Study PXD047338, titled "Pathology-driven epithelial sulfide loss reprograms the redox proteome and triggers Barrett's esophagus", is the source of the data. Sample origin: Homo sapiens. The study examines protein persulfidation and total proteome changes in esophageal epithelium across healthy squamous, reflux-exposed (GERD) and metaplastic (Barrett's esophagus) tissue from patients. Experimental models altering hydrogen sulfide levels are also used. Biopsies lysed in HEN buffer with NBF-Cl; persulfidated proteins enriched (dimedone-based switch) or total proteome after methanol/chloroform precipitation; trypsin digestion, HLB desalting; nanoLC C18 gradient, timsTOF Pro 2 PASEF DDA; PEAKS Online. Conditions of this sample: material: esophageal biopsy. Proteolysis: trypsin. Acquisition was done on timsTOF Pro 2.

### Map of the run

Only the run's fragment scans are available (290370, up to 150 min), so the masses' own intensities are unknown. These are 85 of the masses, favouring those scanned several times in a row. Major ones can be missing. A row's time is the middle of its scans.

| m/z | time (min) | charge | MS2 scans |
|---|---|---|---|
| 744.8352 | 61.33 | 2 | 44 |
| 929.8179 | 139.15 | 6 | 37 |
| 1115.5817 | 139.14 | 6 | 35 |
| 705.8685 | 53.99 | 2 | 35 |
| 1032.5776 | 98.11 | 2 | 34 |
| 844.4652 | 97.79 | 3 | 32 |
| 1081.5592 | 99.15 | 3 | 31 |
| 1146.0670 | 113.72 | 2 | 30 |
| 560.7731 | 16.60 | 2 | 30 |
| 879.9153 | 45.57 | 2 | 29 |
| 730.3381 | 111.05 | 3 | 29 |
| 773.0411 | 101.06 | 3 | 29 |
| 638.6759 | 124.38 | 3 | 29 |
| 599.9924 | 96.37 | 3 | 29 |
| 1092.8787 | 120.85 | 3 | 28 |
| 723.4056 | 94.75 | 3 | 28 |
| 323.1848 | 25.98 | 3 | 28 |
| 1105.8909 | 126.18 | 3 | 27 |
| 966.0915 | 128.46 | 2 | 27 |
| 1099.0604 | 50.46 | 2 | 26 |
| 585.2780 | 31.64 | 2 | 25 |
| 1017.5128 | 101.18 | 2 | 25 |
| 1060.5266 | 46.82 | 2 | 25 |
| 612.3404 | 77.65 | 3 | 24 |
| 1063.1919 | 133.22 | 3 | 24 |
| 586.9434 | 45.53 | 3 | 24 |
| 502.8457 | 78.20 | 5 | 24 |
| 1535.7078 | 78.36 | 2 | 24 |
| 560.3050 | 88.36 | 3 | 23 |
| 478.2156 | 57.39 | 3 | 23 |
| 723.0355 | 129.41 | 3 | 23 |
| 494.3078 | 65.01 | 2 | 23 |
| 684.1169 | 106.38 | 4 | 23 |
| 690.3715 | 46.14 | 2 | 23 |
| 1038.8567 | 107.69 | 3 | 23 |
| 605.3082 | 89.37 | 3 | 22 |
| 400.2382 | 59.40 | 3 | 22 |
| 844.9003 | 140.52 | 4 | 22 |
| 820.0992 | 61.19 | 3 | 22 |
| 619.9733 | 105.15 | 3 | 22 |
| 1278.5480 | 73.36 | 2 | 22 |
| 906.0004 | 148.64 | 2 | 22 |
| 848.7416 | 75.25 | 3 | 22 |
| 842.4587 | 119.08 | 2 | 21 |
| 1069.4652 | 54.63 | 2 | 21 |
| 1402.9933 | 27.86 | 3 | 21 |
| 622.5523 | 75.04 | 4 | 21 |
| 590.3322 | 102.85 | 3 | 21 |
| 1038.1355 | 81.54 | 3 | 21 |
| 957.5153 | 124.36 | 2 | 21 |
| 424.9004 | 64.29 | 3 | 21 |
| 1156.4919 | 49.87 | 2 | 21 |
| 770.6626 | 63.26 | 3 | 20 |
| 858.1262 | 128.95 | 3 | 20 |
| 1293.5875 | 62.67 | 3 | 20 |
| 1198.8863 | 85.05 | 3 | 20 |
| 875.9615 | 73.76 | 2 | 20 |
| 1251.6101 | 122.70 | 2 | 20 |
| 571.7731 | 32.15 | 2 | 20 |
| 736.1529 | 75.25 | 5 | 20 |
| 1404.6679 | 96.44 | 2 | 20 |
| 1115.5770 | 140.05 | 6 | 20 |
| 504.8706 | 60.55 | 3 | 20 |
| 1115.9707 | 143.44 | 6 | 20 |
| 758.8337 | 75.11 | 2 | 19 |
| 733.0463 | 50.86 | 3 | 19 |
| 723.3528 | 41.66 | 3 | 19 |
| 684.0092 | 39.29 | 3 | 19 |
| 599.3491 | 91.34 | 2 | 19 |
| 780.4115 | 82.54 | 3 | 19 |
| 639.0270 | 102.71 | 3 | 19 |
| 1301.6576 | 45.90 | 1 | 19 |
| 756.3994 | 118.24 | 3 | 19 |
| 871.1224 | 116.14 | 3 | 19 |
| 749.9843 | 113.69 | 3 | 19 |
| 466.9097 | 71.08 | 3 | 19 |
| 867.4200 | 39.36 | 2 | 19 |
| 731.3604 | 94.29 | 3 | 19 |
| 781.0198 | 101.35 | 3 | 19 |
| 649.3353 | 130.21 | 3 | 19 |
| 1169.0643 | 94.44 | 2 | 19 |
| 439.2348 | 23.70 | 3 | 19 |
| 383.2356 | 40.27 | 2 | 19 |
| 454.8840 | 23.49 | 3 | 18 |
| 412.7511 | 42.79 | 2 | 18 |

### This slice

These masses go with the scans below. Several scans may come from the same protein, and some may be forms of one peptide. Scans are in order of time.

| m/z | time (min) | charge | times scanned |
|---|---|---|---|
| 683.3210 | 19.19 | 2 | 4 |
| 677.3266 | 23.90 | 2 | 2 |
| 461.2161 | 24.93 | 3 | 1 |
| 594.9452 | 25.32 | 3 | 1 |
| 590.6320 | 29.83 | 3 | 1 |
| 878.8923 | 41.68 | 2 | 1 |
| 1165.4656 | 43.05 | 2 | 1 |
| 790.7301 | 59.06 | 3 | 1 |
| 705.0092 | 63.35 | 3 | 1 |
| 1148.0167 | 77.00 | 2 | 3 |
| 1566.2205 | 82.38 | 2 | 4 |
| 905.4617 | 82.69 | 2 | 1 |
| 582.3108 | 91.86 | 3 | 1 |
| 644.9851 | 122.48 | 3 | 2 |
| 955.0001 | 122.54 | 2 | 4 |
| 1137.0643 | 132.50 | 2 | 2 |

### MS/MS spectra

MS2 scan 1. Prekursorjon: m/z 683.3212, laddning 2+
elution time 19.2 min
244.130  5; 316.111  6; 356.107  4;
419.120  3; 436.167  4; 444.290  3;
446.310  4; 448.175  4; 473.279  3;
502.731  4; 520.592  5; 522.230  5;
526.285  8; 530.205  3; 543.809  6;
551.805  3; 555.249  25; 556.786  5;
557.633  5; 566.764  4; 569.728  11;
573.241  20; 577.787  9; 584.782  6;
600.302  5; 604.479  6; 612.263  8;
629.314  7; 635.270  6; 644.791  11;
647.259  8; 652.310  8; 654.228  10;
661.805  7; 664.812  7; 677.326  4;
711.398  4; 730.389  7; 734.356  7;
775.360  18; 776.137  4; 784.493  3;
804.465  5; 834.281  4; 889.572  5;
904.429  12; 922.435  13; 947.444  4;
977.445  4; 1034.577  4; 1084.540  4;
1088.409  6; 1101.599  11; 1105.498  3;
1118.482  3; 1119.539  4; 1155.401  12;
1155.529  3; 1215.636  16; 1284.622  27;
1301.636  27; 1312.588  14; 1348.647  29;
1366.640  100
Interpreted peaks: 444.290 = y4 | 922.435 = y7 | 316.111 = b3 | 573.241 = b5 | 1118.482 = b9 | 904.429 = y7-H2O | 555.249 = b5-H2O | 1155.529 = b10-CH4SO
Leading candidate: AEDKEW(+15.99)M(+15.99)PVTK
Confidence in the match: 35%
Other contenders: something unlisted, 65%
Source protein: Small ribosomal subunit protein uS5 (RPS2, P15880), if the peptide is right

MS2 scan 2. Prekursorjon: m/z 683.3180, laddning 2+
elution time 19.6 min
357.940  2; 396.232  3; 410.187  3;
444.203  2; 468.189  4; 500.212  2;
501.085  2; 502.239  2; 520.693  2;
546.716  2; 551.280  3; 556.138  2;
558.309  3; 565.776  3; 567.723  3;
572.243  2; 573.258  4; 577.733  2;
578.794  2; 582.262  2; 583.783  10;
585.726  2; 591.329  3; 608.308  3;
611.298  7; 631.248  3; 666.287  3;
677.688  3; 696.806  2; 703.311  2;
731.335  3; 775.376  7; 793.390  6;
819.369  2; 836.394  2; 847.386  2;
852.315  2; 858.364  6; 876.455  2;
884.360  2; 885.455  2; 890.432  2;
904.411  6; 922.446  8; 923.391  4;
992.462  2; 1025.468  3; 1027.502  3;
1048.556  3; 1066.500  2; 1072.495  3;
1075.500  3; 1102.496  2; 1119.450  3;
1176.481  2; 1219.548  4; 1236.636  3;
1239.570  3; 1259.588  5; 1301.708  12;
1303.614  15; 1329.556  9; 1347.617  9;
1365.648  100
Interpreted peaks: none
Leading candidate: unidentified

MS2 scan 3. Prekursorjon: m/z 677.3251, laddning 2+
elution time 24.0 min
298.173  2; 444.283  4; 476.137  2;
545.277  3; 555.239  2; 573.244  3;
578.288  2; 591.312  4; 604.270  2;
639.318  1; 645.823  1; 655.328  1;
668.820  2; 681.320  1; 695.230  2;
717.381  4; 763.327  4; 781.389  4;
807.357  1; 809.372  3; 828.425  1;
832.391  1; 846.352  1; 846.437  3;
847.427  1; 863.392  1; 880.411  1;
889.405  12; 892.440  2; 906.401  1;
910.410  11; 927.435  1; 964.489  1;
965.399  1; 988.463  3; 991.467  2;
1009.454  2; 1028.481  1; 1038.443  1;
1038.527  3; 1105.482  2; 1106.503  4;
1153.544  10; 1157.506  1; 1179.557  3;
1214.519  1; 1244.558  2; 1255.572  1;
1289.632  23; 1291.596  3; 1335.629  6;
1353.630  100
Interpreted peaks: 444.283 = y4 | 591.312 = y5 | 781.389 = y6 | 1038.527 = y8 | 1153.544 = y9 | 573.244 = b5 | 763.327 = b6 | 1106.503 = b9 | 604.270 = b10^2 | 846.437 = y7-CH4SO | 892.440 = y7-H2O | 555.239 = b5-H2O | 668.820 = p-NH3^2 | 1353.630 = p
Leading candidate: AEDKEW(+3.99)M(+15.99)PVTK
Confidence in the match: 90%
Source protein: Small ribosomal subunit protein uS5 (RPS2, P15880)

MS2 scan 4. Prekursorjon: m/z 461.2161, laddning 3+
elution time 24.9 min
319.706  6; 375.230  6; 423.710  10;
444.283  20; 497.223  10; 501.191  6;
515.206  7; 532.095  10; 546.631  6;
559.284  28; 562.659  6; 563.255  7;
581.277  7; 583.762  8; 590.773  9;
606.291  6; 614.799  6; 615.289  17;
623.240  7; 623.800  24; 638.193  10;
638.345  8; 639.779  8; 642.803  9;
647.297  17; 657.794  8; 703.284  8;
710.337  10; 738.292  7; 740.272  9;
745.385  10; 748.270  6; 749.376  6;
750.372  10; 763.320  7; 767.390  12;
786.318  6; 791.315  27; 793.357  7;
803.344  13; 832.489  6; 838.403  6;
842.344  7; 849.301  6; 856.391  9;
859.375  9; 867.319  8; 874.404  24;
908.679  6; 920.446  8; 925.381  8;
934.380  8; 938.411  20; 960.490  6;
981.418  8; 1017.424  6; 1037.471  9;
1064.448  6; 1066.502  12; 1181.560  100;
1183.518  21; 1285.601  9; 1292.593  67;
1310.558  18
Interpreted peaks: none
Leading candidate: no peptide assigned

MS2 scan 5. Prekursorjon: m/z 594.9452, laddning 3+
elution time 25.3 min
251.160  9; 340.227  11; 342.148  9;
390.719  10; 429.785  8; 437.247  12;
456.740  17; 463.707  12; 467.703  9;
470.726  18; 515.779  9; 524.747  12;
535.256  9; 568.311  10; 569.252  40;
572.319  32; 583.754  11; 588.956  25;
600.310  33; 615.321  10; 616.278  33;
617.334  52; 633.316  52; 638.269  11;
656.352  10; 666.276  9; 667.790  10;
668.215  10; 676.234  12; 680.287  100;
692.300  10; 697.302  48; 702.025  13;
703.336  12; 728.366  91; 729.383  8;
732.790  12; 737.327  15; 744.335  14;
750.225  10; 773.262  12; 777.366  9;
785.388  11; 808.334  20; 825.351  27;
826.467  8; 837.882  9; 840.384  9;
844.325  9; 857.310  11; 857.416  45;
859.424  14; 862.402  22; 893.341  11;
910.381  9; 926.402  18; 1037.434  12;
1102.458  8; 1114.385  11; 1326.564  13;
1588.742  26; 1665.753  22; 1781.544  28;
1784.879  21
Interpreted peaks: 569.252 = y4 | 697.302 = y5 | 825.351 = y6 | 926.402 = y7 | 463.707 = y7^2 | 437.247 = b4 | 600.310 = b5 | 728.366 = b6 | 857.416 = b7 | 680.287 = y5-NH3 | 808.334 = y6-NH3 | 862.402 = y7-CH4SO | 1037.434 = y8-H2O | 583.754 = y9-NH3^2 | 840.384 = b7-NH3 | 470.726 = b8-H2O^2 | 535.256 = b9-NH3^2 | 572.319 = a5
Leading candidate: IHVSYQETQQM(+15.99)QM(+15.99)K
Confidence in the match: 99%
Source protein: Kinectin (KTN1, Q86UP2)

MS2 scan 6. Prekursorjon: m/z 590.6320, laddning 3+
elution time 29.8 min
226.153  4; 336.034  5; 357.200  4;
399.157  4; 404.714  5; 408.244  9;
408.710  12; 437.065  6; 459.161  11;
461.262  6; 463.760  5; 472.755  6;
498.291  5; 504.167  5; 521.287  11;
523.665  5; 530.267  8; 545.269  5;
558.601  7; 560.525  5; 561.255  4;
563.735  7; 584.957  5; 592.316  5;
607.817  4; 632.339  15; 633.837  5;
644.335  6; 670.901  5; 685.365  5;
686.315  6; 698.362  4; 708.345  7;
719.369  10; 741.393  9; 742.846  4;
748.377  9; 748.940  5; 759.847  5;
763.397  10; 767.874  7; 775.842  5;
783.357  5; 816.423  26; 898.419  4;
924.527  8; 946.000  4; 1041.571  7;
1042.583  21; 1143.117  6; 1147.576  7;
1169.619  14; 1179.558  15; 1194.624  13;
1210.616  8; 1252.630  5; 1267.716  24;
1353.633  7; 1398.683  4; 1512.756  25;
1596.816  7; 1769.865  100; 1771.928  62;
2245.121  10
Interpreted peaks: 632.339 = y5 | 719.369 = y6 | 816.423 = y7 | 408.710 = y7^2 | 472.755 = y8^2 | 1041.571 = y9 | 521.287 = y9^2 | 504.167 = b4 | 463.760 = y8-H2O^2 | 763.397 = y13-H2O^2 | 584.957 = p-NH3^3
Leading candidate: (-17.03)-QDYNPKPKPSNEITR
Confidence in the match: 90%
Source protein: Cordon-bleu protein-like 1 (COBLL1, Q53SF7)

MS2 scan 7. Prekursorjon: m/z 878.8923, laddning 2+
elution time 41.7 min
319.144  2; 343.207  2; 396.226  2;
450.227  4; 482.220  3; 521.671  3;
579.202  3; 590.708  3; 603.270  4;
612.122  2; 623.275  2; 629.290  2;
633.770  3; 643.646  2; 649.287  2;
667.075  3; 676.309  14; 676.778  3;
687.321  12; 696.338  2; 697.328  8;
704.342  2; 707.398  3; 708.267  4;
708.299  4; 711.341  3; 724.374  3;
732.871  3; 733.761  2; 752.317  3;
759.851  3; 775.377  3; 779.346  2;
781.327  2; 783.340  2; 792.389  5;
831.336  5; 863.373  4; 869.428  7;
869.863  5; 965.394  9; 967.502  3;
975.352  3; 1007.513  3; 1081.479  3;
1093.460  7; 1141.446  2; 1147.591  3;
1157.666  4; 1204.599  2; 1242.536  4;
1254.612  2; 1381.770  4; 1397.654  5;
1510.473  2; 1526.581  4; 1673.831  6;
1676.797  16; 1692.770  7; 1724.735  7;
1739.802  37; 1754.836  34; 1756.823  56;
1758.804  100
Interpreted peaks: 676.309 = y5 | 965.394 = y8 | 1093.460 = y9 | 792.389 = b7 | 1081.479 = b10
Leading candidate: QSSLTFQSSDPEQM(+15.99)R
Confidence in the match: 60%
Other contenders: something unlisted, 40%
Source protein: Cordon-bleu protein-like 1 (COBLL1, Q53SF7), if the peptide is right

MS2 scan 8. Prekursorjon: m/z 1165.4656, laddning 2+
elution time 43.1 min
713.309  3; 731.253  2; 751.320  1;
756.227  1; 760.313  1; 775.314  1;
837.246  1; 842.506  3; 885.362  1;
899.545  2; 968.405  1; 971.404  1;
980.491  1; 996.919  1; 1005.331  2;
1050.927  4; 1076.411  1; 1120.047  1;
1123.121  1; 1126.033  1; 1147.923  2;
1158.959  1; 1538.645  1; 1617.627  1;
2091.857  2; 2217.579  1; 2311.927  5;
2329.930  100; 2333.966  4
Interpreted peaks: 968.405 = y8 | 1617.627 = y15 | 1050.927 = y20^2 | 713.309 = b7 | 885.362 = b9 | 2329.930 = p
Leading candidate: NDPDSALGN(+0.98)GSGEFSQNSM(+15.99)EEK
Confidence in the match: 60%
Other contenders: something unlisted, 40%
Source protein: Cordon-bleu protein-like 1 (COBLL1, Q53SF7), if the peptide is right

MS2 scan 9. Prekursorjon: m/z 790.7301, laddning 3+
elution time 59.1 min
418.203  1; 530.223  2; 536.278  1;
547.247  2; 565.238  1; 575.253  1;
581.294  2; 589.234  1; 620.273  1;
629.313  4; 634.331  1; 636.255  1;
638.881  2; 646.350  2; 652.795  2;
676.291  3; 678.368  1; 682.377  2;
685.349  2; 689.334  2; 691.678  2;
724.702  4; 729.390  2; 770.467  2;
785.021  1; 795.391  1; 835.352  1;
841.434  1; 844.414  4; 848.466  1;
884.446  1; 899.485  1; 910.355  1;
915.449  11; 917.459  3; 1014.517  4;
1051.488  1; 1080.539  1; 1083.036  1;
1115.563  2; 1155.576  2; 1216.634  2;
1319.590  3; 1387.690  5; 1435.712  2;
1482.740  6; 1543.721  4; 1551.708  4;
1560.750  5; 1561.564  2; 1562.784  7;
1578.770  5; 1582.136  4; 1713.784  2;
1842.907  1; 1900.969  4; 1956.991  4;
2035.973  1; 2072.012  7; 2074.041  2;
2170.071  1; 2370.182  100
Interpreted peaks: 418.203 = y3 | 547.247 = y4 | 676.291 = y5 | 917.459 = y7 | 1216.634 = y10 | 1387.690 = y12 | 1956.991 = y18 | 2072.012 = y19 | 884.446 = b10 | 530.223 = y4-NH3 | 685.349 = y12-H2O^2 | 1435.712 = b16-H2O | 2370.182 = p
Leading candidate: GAAVDGGKLDVGNAEVKLEEENR
Confidence in the match: 90%
Source protein: B-cell receptor-associated protein 31 (BCAP31, P51572)
Further peaks fit a co-eluting peptide: QSFTTVADTPENLR, charge 2, m/z 789.89; its peaks: 729.390 = y6 | 844.414 = y7 | 915.449 = y8 | 1014.517 = y9 | 1115.563 = y10

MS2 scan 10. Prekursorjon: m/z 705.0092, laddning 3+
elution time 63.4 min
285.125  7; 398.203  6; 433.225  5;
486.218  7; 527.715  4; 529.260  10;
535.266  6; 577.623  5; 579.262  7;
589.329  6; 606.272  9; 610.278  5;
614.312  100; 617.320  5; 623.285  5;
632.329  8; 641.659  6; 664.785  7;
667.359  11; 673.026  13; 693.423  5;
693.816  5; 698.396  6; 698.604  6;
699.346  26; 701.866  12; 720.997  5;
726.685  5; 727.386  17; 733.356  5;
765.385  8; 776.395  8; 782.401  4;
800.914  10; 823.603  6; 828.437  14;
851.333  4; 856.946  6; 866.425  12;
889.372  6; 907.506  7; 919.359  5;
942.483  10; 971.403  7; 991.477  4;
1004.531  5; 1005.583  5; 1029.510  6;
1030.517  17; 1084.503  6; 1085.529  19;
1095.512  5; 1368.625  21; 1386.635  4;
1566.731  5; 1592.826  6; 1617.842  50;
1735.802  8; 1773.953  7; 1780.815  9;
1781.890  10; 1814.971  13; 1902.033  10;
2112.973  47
Interpreted peaks: 614.312 = y6 | 727.386 = y7 | 828.437 = y8 | 942.483 = y9 | 1029.510 = y10 | 701.866 = y13^2 | 1617.842 = y15 | 486.218 = b8^2 | 1084.503 = b9 | 1386.635 = b12 | 693.816 = b12^2 | 800.914 = y15-NH3^2 | 1814.971 = y17-NH3 | 907.506 = y17-H2O^2 | 285.125 = b3-H3PO4 | 398.203 = b4-H3PO4 | 1368.625 = b12-H2O | 1780.815 = b16-H2O | 699.346 = p-NH3^3
Leading candidate: S(+79.97)NTISKPYISNTLPSDAPK
Confidence in the match: 55%
Other contenders: SNTIS(+79.97)KPYISNTLPSDAPK, 20%; SNT(+79.97)ISKPYISNTLPSDAPK, 15%
The peaks do not settle the modification site.
Source protein: Cordon-bleu protein-like 1 (COBLL1, Q53SF7)

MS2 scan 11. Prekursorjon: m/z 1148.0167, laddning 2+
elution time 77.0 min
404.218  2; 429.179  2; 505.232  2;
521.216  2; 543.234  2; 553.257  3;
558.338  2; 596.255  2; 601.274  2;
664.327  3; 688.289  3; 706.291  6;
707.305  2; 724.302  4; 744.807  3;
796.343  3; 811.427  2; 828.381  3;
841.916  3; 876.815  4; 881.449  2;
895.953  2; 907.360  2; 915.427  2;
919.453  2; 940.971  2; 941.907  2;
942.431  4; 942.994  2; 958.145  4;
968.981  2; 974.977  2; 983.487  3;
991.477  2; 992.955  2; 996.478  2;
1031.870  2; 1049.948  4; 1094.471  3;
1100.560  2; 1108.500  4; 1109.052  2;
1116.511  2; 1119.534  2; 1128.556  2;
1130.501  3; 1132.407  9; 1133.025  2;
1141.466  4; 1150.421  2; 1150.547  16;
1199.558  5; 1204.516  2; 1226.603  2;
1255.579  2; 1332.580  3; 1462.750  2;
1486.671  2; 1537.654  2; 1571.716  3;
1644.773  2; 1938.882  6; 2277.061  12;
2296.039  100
Interpreted peaks: 404.218 = y3 | 664.327 = y5 | 983.487 = y8 | 1199.558 = y10 | 1571.716 = y14 | 724.302 = b7 | 706.291 = b7-H2O
Leading candidate: YTDVSSAADSVESTAFIM(+15.99)EQK
Confidence in the match: 90%
Source protein: Cordon-bleu protein-like 1 (COBLL1, Q53SF7)

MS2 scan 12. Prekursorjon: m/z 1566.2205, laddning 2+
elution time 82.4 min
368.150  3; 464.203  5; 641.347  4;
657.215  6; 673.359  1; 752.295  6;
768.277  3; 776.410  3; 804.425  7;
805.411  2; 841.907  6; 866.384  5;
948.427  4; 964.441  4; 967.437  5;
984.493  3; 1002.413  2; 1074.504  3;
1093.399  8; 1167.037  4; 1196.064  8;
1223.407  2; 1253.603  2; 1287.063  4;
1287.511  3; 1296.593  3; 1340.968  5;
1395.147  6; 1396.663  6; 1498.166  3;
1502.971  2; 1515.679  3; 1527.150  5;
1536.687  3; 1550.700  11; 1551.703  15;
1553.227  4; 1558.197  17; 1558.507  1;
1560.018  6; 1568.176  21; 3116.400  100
Interpreted peaks: none
Leading candidate: not identified

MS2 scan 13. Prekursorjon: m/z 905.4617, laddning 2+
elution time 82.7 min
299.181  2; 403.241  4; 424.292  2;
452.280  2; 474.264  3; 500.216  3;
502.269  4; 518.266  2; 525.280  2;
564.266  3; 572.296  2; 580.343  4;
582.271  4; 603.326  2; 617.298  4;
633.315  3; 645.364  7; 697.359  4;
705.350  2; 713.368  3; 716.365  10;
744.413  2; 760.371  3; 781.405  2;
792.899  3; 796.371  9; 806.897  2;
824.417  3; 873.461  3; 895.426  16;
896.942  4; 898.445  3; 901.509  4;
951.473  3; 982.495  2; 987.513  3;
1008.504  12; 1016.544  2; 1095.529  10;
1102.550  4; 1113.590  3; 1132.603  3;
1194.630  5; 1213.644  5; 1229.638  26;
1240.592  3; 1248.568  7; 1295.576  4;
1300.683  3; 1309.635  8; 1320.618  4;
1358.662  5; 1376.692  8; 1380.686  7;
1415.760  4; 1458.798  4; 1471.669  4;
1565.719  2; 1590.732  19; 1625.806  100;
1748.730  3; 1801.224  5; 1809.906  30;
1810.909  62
Interpreted peaks: 645.364 = y5 | 760.371 = y6 | 873.461 = y7 | 987.513 = y8 | 1102.550 = y9 | 1358.662 = y11 | 1625.806 = y14 | 452.280 = b5 | 580.343 = b6 | 424.292 = a5 | 896.942 = p-NH3^2
Leading candidate: ALPAVQQN(+0.98)NLDEDLIR
Confidence in the match: 90%
Other contenders: ALPAVQQNN(+0.98)LDEDLIR, 5%
The peaks do not settle the modification site.
Source protein: Ubiquitin-like modifier-activating enzyme 1 (UBA1, P22314)

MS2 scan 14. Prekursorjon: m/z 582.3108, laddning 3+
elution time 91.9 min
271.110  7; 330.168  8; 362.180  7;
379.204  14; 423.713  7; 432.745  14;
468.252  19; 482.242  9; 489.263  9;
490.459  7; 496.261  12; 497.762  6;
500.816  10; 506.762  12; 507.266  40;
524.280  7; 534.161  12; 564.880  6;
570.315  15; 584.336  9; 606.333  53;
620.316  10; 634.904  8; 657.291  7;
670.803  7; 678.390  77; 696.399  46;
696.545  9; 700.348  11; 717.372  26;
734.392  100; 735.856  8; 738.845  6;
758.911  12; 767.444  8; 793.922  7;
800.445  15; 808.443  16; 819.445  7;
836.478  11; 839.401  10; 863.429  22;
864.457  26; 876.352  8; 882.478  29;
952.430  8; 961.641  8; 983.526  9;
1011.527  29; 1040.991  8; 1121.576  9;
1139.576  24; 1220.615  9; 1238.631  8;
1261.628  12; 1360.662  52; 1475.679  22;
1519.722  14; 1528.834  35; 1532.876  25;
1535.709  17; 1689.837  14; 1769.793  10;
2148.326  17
Interpreted peaks: 379.204 = y3 | 507.266 = y4 | 606.333 = y5 | 734.392 = y6 | 863.429 = y7 | 1528.834 = y12 | 808.443 = y13^2 | 330.168 = b3 | 696.399 = b6 | 882.478 = b7 | 1011.527 = b8 | 1139.576 = b9 | 1238.631 = b10 | 362.180 = y3-NH3 | 717.372 = y6-NH3 | 423.713 = y7-NH3^2 | 468.252 = b4-H2O | 678.390 = b6-H2O | 864.457 = b7-H2O | 432.745 = b7-H2O^2 | 1121.576 = b9-H2O | 983.526 = a8
Leading candidate: ESLRPLWEQVQGFR
Confidence in the match: 99%
Source protein: Lysosomal thioesterase PPT2 (PPT2, Q9UMR5)

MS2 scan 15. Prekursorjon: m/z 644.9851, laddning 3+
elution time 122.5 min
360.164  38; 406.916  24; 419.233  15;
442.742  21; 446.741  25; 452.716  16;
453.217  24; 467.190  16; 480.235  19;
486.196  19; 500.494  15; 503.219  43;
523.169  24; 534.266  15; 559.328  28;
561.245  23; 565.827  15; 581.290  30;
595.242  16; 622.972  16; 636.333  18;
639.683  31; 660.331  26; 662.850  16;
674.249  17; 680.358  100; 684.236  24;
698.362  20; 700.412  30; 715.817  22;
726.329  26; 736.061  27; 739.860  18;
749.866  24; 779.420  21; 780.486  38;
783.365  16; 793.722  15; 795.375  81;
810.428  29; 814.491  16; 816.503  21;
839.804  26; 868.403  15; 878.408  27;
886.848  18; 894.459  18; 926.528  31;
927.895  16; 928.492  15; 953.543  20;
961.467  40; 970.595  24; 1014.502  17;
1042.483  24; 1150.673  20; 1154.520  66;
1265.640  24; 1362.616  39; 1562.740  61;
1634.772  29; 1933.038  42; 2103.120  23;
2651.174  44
Interpreted peaks: 480.235 = y4 | 581.290 = y5 | 680.358 = y6 | 779.420 = y7 | 1362.616 = y12 | 1562.740 = y14 | 795.375 = b8 | 1154.520 = b11
Leading candidate: SLVASLAEPDFVVTDFAK and an aluminium ion in place of three protons (+23.958 Da), position not fixed by the fragments
Confidence in the match: 40%
Other contenders: something unlisted, 60%
Source protein: Ubiquitin-like modifier-activating enzyme 1 (UBA1, P22314), if the peptide is right

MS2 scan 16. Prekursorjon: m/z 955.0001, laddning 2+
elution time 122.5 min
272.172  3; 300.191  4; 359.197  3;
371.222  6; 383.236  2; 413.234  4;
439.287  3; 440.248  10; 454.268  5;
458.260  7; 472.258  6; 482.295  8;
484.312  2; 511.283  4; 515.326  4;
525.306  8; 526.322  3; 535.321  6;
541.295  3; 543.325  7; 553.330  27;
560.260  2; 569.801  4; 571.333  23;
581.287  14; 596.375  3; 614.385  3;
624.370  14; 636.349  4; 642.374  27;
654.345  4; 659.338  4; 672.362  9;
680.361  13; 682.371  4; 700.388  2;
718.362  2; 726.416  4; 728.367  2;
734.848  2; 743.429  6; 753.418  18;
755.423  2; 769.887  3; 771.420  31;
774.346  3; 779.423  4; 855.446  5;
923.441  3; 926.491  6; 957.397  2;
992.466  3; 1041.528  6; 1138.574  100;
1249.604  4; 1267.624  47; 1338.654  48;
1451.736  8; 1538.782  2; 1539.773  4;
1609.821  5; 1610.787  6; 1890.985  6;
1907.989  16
Interpreted peaks: 581.287 = y5 | 680.361 = y6 | 779.423 = y7 | 926.491 = y8 | 1041.528 = y9 | 1138.574 = y10 | 569.801 = y10^2 | 1267.624 = y11 | 1338.654 = y12 | 1451.736 = y13 | 1538.782 = y14 | 769.887 = y14^2 | 1609.821 = y15 | 300.191 = b3 | 371.222 = b4 | 458.260 = b5 | 642.374 = b7 | 771.420 = b8 | 1249.604 = y11-H2O | 440.248 = b5-H2O | 553.330 = b6-H2O | 624.370 = b7-H2O | 753.418 = b8-H2O | 614.385 = a7 | 743.429 = a8 | 659.338 = int. PDFVVT
Leading candidate: SLVASLAEPDFVVTDFAK
Confidence in the match: 99%
Source protein: Ubiquitin-like modifier-activating enzyme 1 (UBA1, P22314)

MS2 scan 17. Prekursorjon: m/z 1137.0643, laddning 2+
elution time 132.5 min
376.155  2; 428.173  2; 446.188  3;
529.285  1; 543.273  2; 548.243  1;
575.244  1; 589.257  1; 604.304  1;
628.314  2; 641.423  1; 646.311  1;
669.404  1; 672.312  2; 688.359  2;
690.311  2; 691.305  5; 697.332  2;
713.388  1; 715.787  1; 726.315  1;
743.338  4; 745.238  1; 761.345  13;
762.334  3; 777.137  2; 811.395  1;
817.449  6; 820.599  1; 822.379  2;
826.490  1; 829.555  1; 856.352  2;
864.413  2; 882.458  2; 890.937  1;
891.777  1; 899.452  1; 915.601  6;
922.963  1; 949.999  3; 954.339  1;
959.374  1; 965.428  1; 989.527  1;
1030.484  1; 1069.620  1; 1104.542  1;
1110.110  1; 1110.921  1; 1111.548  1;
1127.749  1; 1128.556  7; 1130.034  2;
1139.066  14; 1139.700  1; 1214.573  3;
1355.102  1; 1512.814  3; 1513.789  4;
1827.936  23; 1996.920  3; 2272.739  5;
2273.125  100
Interpreted peaks: 817.449 = y7 | 1512.814 = y13 | 1827.936 = y16 | 949.999 = y17^2 | 446.188 = b5 | 690.311 = b7 | 761.345 = b8 | 1214.573 = b12 | 428.173 = b5-H2O | 672.312 = b7-H2O | 743.338 = b8-H2O | 1128.556 = p-NH3^2 | 2273.125 = p
Leading candidate: DTGTAPFAPNLEEINNILESK
Confidence in the match: 90%
Source protein: Cordon-bleu protein-like 1 (COBLL1, Q53SF7)

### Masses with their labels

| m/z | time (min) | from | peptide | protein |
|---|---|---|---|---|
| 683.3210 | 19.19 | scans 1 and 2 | AEDKEW(+15.99)M(+15.99)PVTK (only a guess) | RPS2, if the peptide is right |
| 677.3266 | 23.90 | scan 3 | AEDKEW(+3.99)M(+15.99)PVTK | RPS2 |
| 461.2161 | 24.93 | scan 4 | unknown | - |
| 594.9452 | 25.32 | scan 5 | IHVSYQETQQM(+15.99)QM(+15.99)K | KTN1 |
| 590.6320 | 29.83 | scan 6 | (-17.03)-QDYNPKPKPSNEITR | COBLL1 |
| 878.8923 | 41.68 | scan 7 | QSSLTFQSSDPEQM(+15.99)R (uncertain) | COBLL1, if the peptide is right |
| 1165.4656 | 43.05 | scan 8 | NDPDSALGN(+0.98)GSGEFSQNSM(+15.99)EEK (uncertain) | COBLL1, if the peptide is right |
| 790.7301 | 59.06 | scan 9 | GAAVDGGKLDVGNAEVKLEEENR | BCAP31 |
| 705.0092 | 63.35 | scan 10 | S(+79.97)NTISKPYISNTLPSDAPK (site uncertain) | COBLL1 |
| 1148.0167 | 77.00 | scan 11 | YTDVSSAADSVESTAFIM(+15.99)EQK | COBLL1 |
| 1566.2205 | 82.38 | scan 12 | unknown | - |
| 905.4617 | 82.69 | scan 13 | ALPAVQQN(+0.98)NLDEDLIR (site uncertain) | UBA1 |
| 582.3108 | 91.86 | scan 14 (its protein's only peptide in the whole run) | ESLRPLWEQVQGFR | PPT2 (rests on one peptide) |
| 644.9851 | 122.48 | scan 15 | SLVASLAEPDFVVTDFAK + an aluminium ion in place of three protons (+23.958 Da) (site open) (only a guess) | UBA1, if the peptide is right |
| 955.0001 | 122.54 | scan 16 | SLVASLAEPDFVVTDFAK | UBA1 |
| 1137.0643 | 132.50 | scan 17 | DTGTAPFAPNLEEINNILESK | COBLL1 |

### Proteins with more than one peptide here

- Scans 6, 10, 11 and 17: 4 peptides of Cordon-bleu protein-like 1 (COBLL1, Q53SF7). These scans cover residues 30-50, 273-291, 709-723 and 832-852 of its 1128 residues. Scans 7 and 8 may belong here too.
- Scans 13 and 16: 2 peptides of Ubiquitin-like modifier-activating enzyme 1 (UBA1, P22314). These scans cover residues 305-322 and 369-384 of its 1058 residues. Scan 15 may belong here too.